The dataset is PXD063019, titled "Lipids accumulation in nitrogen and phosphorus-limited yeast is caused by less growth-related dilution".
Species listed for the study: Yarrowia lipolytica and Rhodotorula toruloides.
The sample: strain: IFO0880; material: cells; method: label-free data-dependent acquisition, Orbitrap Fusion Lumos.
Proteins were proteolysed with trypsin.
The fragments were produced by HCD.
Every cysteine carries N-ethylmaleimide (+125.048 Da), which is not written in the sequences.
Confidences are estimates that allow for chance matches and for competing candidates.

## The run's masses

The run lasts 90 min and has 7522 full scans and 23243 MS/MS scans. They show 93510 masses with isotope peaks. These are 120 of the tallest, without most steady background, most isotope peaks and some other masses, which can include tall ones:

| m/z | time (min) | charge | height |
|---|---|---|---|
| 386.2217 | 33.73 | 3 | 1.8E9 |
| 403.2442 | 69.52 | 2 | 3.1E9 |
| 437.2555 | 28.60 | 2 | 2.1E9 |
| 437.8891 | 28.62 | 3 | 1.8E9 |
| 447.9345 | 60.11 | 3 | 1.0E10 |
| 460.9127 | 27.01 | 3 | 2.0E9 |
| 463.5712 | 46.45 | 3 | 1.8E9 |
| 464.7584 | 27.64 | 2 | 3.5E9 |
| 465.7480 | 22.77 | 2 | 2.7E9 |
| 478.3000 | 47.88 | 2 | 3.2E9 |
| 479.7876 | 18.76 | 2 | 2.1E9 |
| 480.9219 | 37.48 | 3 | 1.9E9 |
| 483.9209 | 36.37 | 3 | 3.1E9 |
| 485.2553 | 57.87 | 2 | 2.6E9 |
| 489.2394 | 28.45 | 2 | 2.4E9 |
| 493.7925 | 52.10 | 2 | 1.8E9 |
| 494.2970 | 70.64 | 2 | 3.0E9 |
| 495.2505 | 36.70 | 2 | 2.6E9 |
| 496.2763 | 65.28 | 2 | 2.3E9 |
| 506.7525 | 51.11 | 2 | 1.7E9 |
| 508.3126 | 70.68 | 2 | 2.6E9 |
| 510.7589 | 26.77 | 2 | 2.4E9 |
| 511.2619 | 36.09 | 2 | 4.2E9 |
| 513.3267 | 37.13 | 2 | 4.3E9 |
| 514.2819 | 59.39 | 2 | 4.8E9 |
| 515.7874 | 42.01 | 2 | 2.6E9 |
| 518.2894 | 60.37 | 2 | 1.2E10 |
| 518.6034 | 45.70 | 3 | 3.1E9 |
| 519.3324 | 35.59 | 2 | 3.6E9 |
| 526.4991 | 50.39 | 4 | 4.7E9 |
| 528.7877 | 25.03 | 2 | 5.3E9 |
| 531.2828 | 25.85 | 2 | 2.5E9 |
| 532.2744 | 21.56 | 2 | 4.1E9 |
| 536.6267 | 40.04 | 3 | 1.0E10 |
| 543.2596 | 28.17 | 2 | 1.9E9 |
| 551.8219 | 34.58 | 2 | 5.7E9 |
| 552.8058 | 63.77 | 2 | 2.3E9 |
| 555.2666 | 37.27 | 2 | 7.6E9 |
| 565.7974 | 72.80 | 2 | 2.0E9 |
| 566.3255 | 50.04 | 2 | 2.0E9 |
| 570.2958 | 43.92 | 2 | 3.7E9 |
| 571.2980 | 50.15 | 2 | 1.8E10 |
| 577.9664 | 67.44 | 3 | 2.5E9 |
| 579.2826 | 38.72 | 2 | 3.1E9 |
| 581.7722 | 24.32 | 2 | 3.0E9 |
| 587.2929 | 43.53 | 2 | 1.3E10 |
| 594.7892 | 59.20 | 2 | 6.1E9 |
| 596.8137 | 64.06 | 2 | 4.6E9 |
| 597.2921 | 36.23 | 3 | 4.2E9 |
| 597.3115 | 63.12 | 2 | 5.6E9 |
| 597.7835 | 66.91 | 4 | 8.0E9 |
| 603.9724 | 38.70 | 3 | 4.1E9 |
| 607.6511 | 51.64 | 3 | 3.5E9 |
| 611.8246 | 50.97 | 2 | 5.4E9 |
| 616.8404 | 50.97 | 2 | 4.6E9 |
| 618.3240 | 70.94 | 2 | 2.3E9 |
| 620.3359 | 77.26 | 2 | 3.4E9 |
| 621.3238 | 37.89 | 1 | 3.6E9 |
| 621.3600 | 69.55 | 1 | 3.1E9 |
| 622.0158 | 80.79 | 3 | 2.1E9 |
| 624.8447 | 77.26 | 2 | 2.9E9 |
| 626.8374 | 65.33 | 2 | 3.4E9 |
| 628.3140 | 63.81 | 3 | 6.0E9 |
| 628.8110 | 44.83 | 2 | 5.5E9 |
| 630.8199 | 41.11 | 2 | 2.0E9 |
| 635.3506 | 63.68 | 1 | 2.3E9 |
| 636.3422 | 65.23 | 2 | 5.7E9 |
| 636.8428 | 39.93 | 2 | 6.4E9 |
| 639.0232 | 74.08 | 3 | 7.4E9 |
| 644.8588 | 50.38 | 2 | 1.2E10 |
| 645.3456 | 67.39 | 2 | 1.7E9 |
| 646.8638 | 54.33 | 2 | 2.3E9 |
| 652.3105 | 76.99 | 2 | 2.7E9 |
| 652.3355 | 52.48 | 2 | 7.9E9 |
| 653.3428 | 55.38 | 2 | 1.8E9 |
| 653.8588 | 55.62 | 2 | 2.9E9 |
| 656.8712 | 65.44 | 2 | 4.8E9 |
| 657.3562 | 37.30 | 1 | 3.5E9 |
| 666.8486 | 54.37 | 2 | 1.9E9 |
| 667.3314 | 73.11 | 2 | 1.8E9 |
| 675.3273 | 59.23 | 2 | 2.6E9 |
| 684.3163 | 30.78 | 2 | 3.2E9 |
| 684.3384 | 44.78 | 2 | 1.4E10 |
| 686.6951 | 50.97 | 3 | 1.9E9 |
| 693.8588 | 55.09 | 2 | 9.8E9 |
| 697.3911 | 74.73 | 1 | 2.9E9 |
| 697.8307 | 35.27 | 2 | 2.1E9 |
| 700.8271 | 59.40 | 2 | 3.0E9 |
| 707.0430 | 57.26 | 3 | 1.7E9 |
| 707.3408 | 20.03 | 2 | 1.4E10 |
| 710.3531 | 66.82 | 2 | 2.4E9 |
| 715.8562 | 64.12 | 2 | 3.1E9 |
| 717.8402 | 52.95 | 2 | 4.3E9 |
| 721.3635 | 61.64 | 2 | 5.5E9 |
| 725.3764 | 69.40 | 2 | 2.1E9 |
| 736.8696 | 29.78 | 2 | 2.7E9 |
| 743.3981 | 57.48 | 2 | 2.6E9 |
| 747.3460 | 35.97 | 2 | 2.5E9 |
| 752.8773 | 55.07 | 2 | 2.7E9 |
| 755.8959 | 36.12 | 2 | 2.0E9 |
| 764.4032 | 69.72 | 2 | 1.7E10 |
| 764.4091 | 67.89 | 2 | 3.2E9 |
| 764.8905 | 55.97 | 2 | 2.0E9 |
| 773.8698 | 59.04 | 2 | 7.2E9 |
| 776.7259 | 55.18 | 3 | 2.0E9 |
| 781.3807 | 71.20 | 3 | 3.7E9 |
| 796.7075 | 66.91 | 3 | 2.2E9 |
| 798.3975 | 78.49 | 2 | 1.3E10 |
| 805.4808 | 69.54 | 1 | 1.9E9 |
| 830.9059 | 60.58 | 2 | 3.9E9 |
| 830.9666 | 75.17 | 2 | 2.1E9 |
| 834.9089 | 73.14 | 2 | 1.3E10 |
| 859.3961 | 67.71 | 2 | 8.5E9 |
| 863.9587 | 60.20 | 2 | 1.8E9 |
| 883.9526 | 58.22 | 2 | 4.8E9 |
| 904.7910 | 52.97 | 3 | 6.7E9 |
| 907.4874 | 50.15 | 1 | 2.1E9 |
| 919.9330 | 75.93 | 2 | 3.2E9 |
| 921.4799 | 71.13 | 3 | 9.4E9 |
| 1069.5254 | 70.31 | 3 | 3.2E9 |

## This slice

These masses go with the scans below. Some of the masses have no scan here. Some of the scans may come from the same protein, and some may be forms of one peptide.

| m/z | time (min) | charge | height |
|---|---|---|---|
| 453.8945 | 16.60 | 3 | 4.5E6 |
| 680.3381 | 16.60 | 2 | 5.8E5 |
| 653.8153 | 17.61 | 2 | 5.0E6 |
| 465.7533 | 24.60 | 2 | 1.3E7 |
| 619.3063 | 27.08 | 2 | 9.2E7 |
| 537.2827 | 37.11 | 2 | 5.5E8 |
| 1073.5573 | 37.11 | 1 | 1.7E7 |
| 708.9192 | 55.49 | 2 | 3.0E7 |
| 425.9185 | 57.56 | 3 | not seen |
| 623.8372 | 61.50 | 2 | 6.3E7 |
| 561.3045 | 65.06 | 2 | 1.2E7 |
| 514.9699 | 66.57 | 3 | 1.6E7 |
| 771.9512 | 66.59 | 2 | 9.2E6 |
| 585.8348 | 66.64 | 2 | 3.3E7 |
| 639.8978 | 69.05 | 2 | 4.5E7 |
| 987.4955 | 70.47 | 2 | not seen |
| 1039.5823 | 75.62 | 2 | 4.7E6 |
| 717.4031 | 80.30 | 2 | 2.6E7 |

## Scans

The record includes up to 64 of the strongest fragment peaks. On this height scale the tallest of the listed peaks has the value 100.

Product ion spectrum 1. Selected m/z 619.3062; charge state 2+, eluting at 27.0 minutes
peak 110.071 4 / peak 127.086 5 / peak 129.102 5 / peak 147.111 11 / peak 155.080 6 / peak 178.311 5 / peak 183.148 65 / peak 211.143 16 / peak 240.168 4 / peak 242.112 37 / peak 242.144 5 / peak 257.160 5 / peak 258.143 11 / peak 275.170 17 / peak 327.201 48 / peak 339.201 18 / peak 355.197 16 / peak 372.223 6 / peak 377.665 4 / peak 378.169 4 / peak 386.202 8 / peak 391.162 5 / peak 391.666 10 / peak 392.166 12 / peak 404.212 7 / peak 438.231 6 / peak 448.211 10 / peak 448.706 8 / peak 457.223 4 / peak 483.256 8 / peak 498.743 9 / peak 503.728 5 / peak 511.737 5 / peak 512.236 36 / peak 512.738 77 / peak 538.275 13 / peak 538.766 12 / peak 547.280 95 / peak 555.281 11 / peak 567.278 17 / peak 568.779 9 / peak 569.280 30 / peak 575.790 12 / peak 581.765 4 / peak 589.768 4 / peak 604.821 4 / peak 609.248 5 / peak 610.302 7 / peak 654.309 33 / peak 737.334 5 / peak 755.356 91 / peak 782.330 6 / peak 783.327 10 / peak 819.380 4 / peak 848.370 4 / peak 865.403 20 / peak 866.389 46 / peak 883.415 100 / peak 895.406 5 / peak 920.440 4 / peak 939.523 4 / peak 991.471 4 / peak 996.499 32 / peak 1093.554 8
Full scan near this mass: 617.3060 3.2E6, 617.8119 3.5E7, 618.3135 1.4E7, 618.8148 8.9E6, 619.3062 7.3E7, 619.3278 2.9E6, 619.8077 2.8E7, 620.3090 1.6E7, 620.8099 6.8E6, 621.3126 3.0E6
Marked peaks:
mz,ion
147.111,y1
275.170,y2
404.212,y3
567.278,y4
654.309,y5
755.356,y6
883.415,y7
996.499,y8
1093.554,y9
547.280,y9²⁺
575.790,y10²⁺
242.112,b3
355.197,b4
483.256,b5
129.102,y1-H2O
257.160,y2-H2O
258.143,y2-NH3
386.202,y3-H2O
865.403,y7-H2O
866.389,y7-NH3
538.275,y9-H2O²⁺
538.766,y9-NH3²⁺
327.201,a4
610.302,precursor-H2O²⁺
127.086,internal-GP-CO
155.080,internal-GP
183.148,internal-PI-CO
211.143,internal-PI
339.201,internal-PIQ
Call: SGPIQTSYEQK [confident, 99%]
From: FGENESH: predicted gene_5.623 protein (FGENESH: predicted gene_5.623, A0A0K3CF63)

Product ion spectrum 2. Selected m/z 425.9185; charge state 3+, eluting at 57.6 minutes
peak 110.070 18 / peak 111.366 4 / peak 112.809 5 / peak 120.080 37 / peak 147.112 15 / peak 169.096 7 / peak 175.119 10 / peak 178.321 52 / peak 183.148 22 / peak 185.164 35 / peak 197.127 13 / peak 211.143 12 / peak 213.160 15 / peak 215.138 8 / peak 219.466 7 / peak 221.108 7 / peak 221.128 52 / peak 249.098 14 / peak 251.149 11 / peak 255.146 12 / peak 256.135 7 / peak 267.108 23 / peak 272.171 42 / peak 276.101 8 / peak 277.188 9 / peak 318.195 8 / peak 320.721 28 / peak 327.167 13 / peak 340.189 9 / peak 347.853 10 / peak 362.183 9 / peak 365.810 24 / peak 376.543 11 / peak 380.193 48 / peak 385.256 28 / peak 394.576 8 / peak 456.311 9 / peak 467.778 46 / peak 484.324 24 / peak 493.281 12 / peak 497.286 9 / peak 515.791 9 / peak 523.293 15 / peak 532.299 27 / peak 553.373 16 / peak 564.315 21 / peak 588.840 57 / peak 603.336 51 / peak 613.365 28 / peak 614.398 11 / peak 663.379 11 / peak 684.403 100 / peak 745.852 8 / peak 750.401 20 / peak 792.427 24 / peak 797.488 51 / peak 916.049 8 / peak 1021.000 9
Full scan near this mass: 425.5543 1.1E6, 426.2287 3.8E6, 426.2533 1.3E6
Marked peaks:
mz,ion
175.119,y1
272.171,y2
385.256,y3
484.324,y4
613.365,y5
684.403,y6
797.488,y7
467.778,y8²⁺
532.299,y9²⁺
588.840,y10²⁺
213.160,b2
663.379,b6
792.427,b7
255.146,y2-NH3
523.293,y9-H2O²⁺
185.164,a2
183.148,internal-LP-CO
211.143,internal-LP
249.098,internal-EH-H2O
251.149,internal-HI
267.108,internal-EH
362.183,internal-LEH-H2O
380.193,internal-LEH
110.070,H immonium
Call: VLEHIAEVLPR [confident, 99%]
From: FGENESH: predicted gene_5.623 protein (FGENESH: predicted gene_5.623, A0A0K3CF63)

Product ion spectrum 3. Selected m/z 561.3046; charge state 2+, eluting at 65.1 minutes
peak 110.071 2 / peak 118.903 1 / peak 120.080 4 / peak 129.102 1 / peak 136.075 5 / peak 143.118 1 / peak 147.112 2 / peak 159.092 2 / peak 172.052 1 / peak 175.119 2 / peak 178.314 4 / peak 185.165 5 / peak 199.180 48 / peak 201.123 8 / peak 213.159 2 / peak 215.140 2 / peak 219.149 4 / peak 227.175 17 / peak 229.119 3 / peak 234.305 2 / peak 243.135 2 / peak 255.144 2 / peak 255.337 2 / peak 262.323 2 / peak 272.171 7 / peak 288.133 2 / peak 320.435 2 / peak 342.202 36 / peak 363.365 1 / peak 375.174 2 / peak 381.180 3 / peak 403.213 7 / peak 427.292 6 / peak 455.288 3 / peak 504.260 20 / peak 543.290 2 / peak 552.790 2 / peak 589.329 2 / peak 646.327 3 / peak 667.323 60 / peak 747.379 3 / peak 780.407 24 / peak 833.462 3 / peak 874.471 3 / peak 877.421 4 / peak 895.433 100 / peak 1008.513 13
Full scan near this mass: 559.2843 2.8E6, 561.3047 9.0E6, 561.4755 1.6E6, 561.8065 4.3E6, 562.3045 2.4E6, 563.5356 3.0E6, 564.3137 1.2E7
Marked peaks:
mz,ion
175.119,y1
272.171,y2
403.213,y3
504.260,y4
667.323,y5
780.407,y6
895.433,y7
1008.513,y8
227.175,b2
342.202,b3
455.288,b4
255.144,y2-NH3
877.421,y7-H2O
199.180,a2
427.292,a4
552.790,precursor-NH3²⁺
201.123,internal-LD-CO
229.119,internal-LD
136.075,Y immonium
Call: LLDIYTMPR [confident, 99%]
From: BY PROTMAP: gi|472583394|gb|EMS21037.1| DASH complex, subunit Spc34 [Rhodosporidium toruloides NP11] gi|647401729|emb|CDR48084.1| RHTO0S16e00936g1_1 [Rhodosporidium toruloides] (FGENESH: predicted gene_2.289, A0A0K3C6G2)

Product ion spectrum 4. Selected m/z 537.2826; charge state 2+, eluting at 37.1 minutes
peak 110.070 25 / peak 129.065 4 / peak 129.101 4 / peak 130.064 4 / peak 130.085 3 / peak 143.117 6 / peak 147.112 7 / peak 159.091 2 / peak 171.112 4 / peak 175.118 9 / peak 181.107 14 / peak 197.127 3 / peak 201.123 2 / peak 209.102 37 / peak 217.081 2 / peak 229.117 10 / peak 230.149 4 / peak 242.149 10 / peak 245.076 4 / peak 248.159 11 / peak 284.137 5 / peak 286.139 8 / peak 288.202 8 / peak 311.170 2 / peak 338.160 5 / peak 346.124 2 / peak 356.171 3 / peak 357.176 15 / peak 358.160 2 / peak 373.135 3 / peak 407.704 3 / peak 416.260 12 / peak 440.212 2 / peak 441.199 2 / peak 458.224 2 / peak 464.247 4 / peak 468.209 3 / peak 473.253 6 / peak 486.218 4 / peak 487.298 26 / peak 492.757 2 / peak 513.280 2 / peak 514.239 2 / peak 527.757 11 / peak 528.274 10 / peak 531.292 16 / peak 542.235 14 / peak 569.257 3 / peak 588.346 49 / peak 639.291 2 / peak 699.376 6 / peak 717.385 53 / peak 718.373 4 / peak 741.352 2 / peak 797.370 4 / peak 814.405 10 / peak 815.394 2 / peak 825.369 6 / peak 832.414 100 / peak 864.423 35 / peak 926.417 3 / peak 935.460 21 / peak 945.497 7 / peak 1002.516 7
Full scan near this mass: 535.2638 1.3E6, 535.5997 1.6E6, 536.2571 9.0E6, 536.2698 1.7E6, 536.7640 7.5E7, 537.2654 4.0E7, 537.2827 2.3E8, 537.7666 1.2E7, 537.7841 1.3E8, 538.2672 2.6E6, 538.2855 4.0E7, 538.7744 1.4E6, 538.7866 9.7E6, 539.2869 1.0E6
Marked peaks:
mz,ion
175.118,y1
288.202,y2
416.260,y3
487.298,y4
588.346,y5
717.385,y6
832.414,y7
945.497,y8
473.253,y8²⁺
1002.516,y9
129.065,b2
242.149,b3
357.176,b4
486.218,b5
699.376,y6-H2O
814.405,y7-H2O
815.394,y7-NH3
407.704,y7-H2O²⁺
464.247,y8-H2O²⁺
492.757,y9-H2O²⁺
468.209,b5-H2O
569.257,b6-H2O
458.224,a5
528.274,precursor-H2O²⁺
143.117,internal-GL-CO
171.112,internal-GL
201.123,internal-LD-CO
217.081,internal-DE-CO
229.117,internal-LD
245.076,internal-DE
286.139,internal-GLD
346.124,internal-DET
358.160,internal-LDE
Call: AGLDETAQLR [confident, 99%]
From: Tyrosine--tRNA ligase (FGENESH: predicted gene_9.331, A0A0K3CHC7)
Further peaks fit a co-eluting peptide: HAFGEPWTK/2 at m/z 536.76, with y1 147.112, b2 209.102, y2 248.159, b3 356.171, y4 531.292, b5 542.235, b6 639.291, b7 825.369, y7 864.423, b8 926.417, y8 935.460

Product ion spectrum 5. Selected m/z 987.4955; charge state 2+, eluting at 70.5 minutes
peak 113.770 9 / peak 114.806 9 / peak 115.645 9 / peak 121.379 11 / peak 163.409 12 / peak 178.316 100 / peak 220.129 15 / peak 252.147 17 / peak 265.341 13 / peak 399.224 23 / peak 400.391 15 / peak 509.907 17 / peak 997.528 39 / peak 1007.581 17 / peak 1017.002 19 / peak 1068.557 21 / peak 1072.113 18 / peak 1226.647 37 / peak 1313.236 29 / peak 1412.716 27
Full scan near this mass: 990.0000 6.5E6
Marked peaks:
mz,ion
997.528,y9
1068.557,y10
1226.647,y12
1412.716,y13
399.224,b4
Call: DLVAYWGTAPTGRPHLGY [probable, 90%]
From: Tyrosine--tRNA ligase (FGENESH: predicted gene_9.331, A0A0K3CHC7)

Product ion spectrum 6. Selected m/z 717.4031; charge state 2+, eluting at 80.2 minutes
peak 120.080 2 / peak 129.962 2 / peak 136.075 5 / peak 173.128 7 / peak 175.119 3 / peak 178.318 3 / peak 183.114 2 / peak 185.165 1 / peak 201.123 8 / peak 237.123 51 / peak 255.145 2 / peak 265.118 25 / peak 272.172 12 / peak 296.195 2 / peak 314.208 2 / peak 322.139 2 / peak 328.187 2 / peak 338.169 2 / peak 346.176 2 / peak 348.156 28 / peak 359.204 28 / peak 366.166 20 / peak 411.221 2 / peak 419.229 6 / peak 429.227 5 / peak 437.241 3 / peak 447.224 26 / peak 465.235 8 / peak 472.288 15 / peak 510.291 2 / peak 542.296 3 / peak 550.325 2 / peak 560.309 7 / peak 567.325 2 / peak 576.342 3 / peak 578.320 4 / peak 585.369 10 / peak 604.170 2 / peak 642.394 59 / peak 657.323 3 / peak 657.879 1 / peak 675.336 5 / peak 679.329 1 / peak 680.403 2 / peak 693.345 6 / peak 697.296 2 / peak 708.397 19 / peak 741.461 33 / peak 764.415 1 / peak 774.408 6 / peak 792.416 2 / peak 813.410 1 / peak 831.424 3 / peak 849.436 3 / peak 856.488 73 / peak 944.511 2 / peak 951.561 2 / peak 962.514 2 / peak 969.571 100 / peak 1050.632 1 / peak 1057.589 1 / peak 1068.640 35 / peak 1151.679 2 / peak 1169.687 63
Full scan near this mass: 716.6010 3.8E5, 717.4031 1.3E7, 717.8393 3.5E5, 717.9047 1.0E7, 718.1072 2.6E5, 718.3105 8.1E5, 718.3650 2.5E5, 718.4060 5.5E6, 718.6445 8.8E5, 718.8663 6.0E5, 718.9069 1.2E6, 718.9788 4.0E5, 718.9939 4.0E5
Marked peaks:
mz,ion
175.119,y1
272.172,y2
359.204,y3
472.288,y4
585.369,y5
642.394,y6
741.461,y7
856.488,y8
969.571,y9
1068.640,y10
1169.687,y11
265.118,b2
366.166,b3
465.235,b4
578.320,b5
693.345,b6
792.416,b7
849.436,b8
962.514,b9
255.145,y2-NH3
951.561,y9-H2O
1050.632,y10-H2O
1151.679,y11-H2O
576.342,y11-H2O²⁺
657.879,y12-H2O²⁺
348.156,b3-H2O
447.224,b4-H2O
560.309,b5-H2O
675.336,b6-H2O
774.408,b7-H2O
831.424,b8-H2O
944.511,b9-H2O
1057.589,b10-H2O
237.123,a2
338.169,a3
437.241,a4
550.325,a5
764.415,a7
708.397,precursor-H2O²⁺
173.128,internal-TV-CO
183.114,internal-TV-H2O
201.123,internal-TV
296.195,internal-TVL-H2O
314.208,internal-TVL
328.187,internal-VLD
136.075,Y immonium
Call: TYTVLDVGILSPR [confident, 99%]
From: BY PROTMAP: gi|472588191|gb|EMS25663.1| GTP-binding protein LepA [Rhodosporidium toruloides NP11] gi|647395977|emb|CDR37953.1| RHTO0S03e01266g1_1 [Rhodosporidium toruloides] (FGENESH: predicted gene_8.80, A0A0K3CF85)

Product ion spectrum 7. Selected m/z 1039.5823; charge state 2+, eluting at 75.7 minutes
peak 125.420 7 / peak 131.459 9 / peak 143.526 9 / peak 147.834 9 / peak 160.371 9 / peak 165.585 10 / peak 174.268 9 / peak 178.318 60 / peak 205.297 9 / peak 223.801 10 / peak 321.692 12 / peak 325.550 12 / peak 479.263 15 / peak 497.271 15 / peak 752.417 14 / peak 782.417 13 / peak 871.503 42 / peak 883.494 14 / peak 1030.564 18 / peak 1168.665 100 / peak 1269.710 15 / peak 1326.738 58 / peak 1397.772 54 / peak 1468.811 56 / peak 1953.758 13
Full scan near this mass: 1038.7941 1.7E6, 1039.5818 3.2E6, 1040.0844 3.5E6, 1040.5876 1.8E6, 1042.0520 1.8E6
Marked peaks:
mz,ion
871.503,y8
1168.665,y11
1269.710,y12
1326.738,y13
1397.772,y14
1468.811,y15
883.494,y18²⁺
497.271,b6
479.263,b6-H2O
Call: IAAGPSLAAGTPSLPLTASNLR [probable, 90%]
From: FGENESH: predicted gene_5.623 protein (FGENESH: predicted gene_5.623, A0A0K3CF63)

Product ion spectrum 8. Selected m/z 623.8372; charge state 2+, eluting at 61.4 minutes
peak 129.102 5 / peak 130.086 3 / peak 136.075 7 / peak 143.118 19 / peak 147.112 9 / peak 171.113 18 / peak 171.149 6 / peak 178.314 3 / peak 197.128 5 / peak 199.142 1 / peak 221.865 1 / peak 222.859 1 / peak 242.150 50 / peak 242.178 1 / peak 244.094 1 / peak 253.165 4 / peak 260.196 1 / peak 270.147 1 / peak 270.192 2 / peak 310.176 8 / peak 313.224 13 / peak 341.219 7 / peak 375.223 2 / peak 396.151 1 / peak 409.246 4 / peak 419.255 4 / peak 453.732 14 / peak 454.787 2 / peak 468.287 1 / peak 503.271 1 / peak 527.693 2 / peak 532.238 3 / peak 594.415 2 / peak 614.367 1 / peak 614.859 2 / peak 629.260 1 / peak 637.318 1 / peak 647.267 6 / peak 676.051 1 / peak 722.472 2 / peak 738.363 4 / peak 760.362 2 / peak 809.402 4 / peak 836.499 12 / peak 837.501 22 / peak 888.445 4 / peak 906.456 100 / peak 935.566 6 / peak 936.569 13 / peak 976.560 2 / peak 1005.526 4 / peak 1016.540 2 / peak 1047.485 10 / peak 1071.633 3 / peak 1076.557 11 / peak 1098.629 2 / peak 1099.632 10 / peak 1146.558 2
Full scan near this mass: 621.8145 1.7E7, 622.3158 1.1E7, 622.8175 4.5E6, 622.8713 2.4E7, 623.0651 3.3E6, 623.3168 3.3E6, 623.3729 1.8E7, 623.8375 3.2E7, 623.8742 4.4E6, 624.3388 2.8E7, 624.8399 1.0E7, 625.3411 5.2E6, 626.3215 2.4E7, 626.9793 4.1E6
Marked peaks:
mz,ion
147.112,y1
260.196,y2
375.223,y3
637.318,y5
738.363,y6
809.402,y7
906.456,y8
453.732,y8²⁺
1005.526,y9
503.271,y9²⁺
1076.557,y10
171.113,b2
242.150,b3
341.219,b4
129.102,y1-H2O
130.086,y1-NH3
888.445,y8-H2O
143.118,a2
313.224,a4
197.128,internal-VP
270.147,internal-PAT
532.238,internal-PATFD
647.267,internal-PATFDD
Call: AVAVPATFDDLK [confident, 99%]
From: Cyclin-dependent protein kinase inhibitor (FGENESH: predicted gene_7.247, A0A0K3CLC3)

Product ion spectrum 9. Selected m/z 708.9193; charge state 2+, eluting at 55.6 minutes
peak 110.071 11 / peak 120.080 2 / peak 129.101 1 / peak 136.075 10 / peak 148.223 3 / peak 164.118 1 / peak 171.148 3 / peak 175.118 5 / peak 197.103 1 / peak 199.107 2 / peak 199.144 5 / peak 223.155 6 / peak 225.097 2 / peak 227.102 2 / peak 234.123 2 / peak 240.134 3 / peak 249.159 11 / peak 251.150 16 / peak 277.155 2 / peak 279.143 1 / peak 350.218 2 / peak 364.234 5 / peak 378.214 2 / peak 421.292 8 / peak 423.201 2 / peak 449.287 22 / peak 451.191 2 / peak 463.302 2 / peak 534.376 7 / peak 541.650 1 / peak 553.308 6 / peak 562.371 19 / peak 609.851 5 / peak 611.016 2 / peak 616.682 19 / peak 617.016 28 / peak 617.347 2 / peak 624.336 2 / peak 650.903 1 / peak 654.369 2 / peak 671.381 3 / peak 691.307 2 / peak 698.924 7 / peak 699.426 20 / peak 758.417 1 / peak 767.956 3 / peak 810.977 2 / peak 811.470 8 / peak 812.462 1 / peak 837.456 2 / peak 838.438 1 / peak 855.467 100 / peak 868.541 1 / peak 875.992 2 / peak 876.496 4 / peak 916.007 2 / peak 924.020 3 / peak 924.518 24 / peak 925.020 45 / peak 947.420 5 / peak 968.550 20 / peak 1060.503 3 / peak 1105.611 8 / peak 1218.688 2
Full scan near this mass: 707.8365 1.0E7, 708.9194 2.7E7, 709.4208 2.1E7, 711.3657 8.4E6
Marked peaks: no assignments
Call: no peptide assigned

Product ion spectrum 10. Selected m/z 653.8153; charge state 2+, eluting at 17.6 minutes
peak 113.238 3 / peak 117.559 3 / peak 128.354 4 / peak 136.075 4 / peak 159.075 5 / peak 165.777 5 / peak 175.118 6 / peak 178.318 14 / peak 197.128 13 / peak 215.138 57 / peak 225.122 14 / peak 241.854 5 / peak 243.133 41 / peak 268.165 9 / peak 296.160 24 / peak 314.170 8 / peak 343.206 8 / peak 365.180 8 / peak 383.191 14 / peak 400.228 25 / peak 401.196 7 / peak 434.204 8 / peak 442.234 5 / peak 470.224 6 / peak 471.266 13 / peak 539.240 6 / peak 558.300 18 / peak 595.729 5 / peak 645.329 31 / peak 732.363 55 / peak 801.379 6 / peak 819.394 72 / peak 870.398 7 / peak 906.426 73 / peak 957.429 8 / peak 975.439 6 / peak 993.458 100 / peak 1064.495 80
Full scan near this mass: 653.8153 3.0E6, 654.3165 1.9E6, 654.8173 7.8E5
Marked peaks:
mz,ion
175.118,y1
343.206,y3
400.228,y4
471.266,y5
558.300,y6
645.329,y7
732.363,y8
819.394,y9
906.426,y10
993.458,y11
1064.495,y12
243.133,b2
314.170,b3
401.196,b4
801.379,y9-H2O
975.439,y11-H2O
225.122,b2-H2O
296.160,b3-H2O
383.191,b4-H2O
470.224,b5-H2O
215.138,a2
159.075,internal-AS
Call: ELASSSSSSAGPAR [confident, 99%]
From: FGENESH: predicted gene_5.623 protein (FGENESH: predicted gene_5.623, A0A0K3CF63)

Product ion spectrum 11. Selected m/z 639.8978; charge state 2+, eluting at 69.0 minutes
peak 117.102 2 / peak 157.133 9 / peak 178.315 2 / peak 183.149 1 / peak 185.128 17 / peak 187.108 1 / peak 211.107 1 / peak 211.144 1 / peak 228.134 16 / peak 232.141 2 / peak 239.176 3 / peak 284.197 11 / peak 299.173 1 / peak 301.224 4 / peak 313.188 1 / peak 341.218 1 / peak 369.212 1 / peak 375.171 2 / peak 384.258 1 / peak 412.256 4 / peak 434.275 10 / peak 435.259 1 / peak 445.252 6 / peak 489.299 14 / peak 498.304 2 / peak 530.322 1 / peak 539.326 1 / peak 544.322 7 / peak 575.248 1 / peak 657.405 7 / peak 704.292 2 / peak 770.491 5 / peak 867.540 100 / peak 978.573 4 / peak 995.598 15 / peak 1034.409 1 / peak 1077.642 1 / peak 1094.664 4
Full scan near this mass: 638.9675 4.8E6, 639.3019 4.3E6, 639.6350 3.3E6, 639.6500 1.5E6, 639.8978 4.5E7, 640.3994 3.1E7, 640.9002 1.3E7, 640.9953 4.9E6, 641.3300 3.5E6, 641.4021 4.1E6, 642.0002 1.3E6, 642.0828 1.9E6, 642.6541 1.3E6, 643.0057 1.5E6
Marked peaks:
mz,ion
232.141,y2
445.252,y4
544.322,y5
657.405,y6
770.491,y7
867.540,y8
434.275,y8²⁺
995.598,y9
498.304,y9²⁺
1094.664,y10
185.128,b2
284.197,b3
412.256,b4
978.573,y9-NH3
1077.642,y10-NH3
539.326,y10-NH3²⁺
157.133,a2
384.258,a4
183.149,internal-PI-CO
211.144,internal-PI
228.134,internal-VQ
313.188,internal-VNV
341.218,internal-LVQ
Call: ALVQPILVNVGR [confident, 99%]
From: RNA helicase (RHTO0S_03e12684g, A0A061ANK5)

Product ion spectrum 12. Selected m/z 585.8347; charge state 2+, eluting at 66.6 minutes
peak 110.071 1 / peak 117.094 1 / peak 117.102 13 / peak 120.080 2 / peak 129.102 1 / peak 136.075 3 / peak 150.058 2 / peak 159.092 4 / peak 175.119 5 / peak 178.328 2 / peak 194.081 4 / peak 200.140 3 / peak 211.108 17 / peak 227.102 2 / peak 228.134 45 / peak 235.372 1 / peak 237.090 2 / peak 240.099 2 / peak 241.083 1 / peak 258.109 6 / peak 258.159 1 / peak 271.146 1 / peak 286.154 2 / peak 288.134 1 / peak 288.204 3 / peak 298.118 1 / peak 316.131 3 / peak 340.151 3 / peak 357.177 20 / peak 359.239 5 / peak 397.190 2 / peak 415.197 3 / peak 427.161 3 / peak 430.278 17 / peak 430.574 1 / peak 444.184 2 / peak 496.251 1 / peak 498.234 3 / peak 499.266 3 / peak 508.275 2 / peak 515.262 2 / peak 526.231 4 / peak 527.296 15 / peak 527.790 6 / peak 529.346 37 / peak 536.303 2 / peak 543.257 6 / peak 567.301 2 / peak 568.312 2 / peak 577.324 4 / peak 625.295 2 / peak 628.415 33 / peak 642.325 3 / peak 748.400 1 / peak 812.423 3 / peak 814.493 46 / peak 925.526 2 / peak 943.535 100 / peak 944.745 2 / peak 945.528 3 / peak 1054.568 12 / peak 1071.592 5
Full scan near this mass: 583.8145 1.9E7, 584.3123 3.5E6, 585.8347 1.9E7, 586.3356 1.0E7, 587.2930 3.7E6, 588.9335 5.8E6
Marked peaks:
mz,ion
175.119,y1
288.204,y2
359.239,y3
430.278,y4
529.346,y5
628.415,y6
814.493,y7
943.535,y8
1071.592,y9
536.303,y9²⁺
228.134,b2
357.177,b3
543.257,b4
642.325,b5
812.423,b7
925.526,y8-H2O
1054.568,y9-NH3
527.296,y9-H2O²⁺
527.790,y9-NH3²⁺
211.108,b2-NH3
340.151,b3-NH3
526.231,b4-NH3
625.295,b5-NH3
200.140,a2
515.262,a4
577.324,precursor-NH3²⁺
240.099,internal-QE-H2O
258.109,internal-QE
258.159,internal-WV-CO
286.154,internal-WV
288.134,internal-EW-CO
298.118,internal-EW-H2O
316.131,internal-EW
397.190,internal-EWV-H2O
415.197,internal-EWV
159.092,W immonium
Call: VQEWVVAALR [confident, 99%]
From: FGENESH: predicted gene_5.623 protein (FGENESH: predicted gene_5.623, A0A0K3CF63)

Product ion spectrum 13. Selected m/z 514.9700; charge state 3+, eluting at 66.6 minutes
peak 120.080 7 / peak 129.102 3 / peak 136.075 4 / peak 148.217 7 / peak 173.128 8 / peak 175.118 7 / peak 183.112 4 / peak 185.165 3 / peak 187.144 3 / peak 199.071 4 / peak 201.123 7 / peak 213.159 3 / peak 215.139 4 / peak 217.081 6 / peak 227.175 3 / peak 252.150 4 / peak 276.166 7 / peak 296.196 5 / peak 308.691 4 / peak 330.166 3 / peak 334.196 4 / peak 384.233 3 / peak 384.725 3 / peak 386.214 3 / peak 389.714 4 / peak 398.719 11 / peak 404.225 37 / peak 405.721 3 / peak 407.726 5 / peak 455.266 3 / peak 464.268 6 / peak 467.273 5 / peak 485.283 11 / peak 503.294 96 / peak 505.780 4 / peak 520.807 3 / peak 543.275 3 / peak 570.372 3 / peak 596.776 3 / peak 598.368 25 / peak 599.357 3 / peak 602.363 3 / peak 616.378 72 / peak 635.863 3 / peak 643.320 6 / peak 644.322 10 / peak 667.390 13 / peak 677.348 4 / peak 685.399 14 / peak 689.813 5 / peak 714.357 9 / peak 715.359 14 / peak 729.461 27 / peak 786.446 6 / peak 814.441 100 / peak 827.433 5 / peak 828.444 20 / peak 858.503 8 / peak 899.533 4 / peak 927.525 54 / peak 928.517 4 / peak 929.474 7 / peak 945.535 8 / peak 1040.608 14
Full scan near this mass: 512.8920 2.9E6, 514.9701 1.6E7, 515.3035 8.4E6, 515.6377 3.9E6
Marked peaks:
mz,ion
175.118,y1
276.166,y2
404.225,y3
503.294,y4
252.150,y4²⁺
616.378,y5
308.691,y5²⁺
729.461,y6
858.503,y7
945.535,y8
384.233,b3
485.283,b4
598.368,b5
685.399,b6
814.441,b7
407.726,b7²⁺
927.525,b8
464.268,b8²⁺
1040.608,b9
520.807,b9²⁺
386.214,y3-H2O
599.357,y5-NH3
928.517,y8-NH3
467.273,b4-H2O
667.390,b6-H2O
334.196,b6-H2O²⁺
398.719,b7-H2O²⁺
570.372,a5
786.446,a7
899.533,a8
173.128,internal-LS-CO
183.112,internal-LS-H2O
185.165,internal-LV-CO
187.144,internal-LT-CO
199.071,internal-SE-H2O
201.123,internal-LS
213.159,internal-LV
215.139,internal-LT
217.081,internal-SE
227.175,internal-LL
330.166,internal-LSE
Call: RNLTLSELLVQTR [confident, 99%]
From: FGENESH: predicted gene_5.623 protein (FGENESH: predicted gene_5.623, A0A0K3CF63)

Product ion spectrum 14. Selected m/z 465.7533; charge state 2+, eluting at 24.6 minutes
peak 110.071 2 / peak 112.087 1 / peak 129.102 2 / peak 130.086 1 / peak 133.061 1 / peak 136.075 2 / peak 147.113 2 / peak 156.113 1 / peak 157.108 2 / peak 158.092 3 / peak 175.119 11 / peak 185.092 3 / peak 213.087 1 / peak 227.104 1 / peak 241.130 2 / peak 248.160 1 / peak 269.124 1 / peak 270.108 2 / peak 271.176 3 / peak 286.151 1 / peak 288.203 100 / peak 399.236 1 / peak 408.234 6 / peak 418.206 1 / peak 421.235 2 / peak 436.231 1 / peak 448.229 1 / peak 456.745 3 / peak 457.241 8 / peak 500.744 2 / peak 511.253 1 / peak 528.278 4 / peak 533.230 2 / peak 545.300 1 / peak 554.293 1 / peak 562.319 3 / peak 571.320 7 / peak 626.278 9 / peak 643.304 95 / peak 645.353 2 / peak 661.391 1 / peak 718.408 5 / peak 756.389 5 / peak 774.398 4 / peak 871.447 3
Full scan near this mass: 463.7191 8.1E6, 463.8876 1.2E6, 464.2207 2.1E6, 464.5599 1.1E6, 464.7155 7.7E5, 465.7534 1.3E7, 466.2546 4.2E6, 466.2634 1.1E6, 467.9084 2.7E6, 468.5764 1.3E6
Marked peaks:
mz,ion
175.119,y1
288.203,y2
645.353,y5
774.398,y6
286.151,b2
399.236,b3
528.278,b4
643.304,b5
756.389,b6
157.108,y1-H2O
158.092,y1-NH3
271.176,y2-NH3
269.124,b2-NH3
511.253,b4-NH3
626.278,b5-NH3
456.745,precursor-H2O²⁺
457.241,precursor-NH3²⁺
112.087,R-NH3 immonium
Call: RELEDLR [probable, 85%]
From: Uncharacterized protein (FGENESH: predicted gene_6.506, A0A0K3CFI2)

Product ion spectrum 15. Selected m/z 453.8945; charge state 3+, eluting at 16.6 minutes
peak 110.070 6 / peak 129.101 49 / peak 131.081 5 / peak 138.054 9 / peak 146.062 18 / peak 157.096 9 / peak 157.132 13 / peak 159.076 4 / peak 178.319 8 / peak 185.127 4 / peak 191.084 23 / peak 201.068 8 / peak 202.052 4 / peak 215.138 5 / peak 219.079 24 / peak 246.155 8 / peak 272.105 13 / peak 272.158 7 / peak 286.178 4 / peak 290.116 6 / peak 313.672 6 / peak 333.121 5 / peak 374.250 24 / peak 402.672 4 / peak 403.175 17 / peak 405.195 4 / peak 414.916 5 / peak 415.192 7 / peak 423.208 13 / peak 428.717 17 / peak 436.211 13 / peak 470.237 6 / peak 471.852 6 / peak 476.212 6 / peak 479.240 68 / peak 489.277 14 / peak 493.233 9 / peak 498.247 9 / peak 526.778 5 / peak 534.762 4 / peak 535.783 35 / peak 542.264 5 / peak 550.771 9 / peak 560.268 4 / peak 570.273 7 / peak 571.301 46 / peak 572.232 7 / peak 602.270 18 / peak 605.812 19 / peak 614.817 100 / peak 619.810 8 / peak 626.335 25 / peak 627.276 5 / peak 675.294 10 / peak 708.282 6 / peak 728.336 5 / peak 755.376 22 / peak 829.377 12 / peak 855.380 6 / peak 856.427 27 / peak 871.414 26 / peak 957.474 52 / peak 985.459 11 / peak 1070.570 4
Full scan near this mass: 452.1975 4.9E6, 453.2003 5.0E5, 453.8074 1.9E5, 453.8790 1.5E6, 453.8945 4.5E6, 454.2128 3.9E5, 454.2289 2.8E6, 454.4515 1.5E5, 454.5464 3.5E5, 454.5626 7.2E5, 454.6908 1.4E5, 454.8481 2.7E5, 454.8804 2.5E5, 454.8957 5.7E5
Marked peaks:
mz,ion
374.250,y3
489.277,y4
626.335,y5
313.672,y5²⁺
755.376,y6
856.427,y7
428.717,y7²⁺
957.474,y8
479.240,y8²⁺
535.783,y9²⁺
571.301,y10²⁺
614.817,y11²⁺
219.079,b2
290.116,b3
129.101,y1-H2O
470.237,y8-H2O²⁺
526.778,y9-H2O²⁺
605.812,y11-H2O²⁺
201.068,b2-H2O
272.105,b3-H2O
191.084,a2
131.081,internal-SA-CO
157.132,internal-AI-CO
159.076,internal-SA
185.127,internal-AI
215.138,internal-IT
272.158,internal-SAI
286.178,internal-AIT
110.070,H immonium
Call: MSAITTEHDARK [confident, 99%]
From: Tyrosine--tRNA ligase (FGENESH: predicted gene_9.331, A0A0K3CHC7)

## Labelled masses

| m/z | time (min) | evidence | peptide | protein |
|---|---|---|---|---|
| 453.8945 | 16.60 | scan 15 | MSAITTEHDARK | Tyrosine--tRNA ligase (A0A0K3CHC7) |
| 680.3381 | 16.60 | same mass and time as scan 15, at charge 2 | MSAITTEHDARK | Tyrosine--tRNA ligase (A0A0K3CHC7) |
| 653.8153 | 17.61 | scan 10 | ELASSSSSSAGPAR | FGENESH: predicted gene_5.623 protein (A0A0K3CF63) |
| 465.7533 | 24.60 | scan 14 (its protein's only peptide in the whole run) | RELEDLR | Uncharacterized protein (A0A0K3CFI2) (rests on one peptide) |
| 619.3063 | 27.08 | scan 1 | SGPIQTSYEQK | FGENESH: predicted gene_5.623 protein (A0A0K3CF63) |
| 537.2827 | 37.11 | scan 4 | AGLDETAQLR | Tyrosine--tRNA ligase (A0A0K3CHC7) |
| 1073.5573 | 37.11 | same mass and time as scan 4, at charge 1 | AGLDETAQLR | Tyrosine--tRNA ligase (A0A0K3CHC7) |
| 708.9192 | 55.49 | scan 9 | no label | - |
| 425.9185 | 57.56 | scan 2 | VLEHIAEVLPR | FGENESH: predicted gene_5.623 protein (A0A0K3CF63) |
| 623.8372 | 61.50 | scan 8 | AVAVPATFDDLK | Cyclin-dependent protein kinase inhibitor (A0A0K3CLC3) |
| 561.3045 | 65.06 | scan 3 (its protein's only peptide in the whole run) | LLDIYTMPR | BY PROTMAP: gi|472583394|gb|EMS21037.1| DASH complex, subunit Spc34 [Rhodosporidium toruloides NP11] gi|647401729|emb|CDR48084.1| RHTO0S16e00936g1_1 [Rhodosporidium toruloides] (A0A0K3C6G2) (rests on one peptide) |
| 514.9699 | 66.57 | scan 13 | RNLTLSELLVQTR | FGENESH: predicted gene_5.623 protein (A0A0K3CF63) |
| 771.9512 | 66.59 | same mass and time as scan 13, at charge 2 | RNLTLSELLVQTR | FGENESH: predicted gene_5.623 protein (A0A0K3CF63) |
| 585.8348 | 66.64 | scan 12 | VQEWVVAALR | FGENESH: predicted gene_5.623 protein (A0A0K3CF63) |
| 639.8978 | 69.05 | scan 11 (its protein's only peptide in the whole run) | ALVQPILVNVGR | RNA helicase (A0A061ANK5) (rests on one peptide) |
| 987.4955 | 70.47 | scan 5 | DLVAYWGTAPTGRPHLGY | Tyrosine--tRNA ligase (A0A0K3CHC7) |
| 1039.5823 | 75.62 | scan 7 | IAAGPSLAAGTPSLPLTASNLR | FGENESH: predicted gene_5.623 protein (A0A0K3CF63) |
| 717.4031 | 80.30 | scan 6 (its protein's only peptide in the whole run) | TYTVLDVGILSPR | BY PROTMAP: gi|472588191|gb|EMS25663.1| GTP-binding protein LepA [Rhodosporidium toruloides NP11] gi|647395977|emb|CDR37953.1| RHTO0S03e01266g1_1 [Rhodosporidium toruloides] (A0A0K3CF85) (rests on one peptide) |

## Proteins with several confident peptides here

- Scans 1, 2, 7, 10, 12 and 13: 6 peptides of FGENESH: predicted gene_5.623 protein (FGENESH: predicted gene_5.623, A0A0K3CF63). These scans cover residues 519-531, 585-595, 872-885, 978-987, 1283-1293 and 1477-1498 of its 1682 residues.
- Scans 4, 5 and 15: 3 peptides of Tyrosine--tRNA ligase (FGENESH: predicted gene_9.331, A0A0K3CHC7). These scans cover residues 49-66, 150-161 and 415-424 of its 433 residues.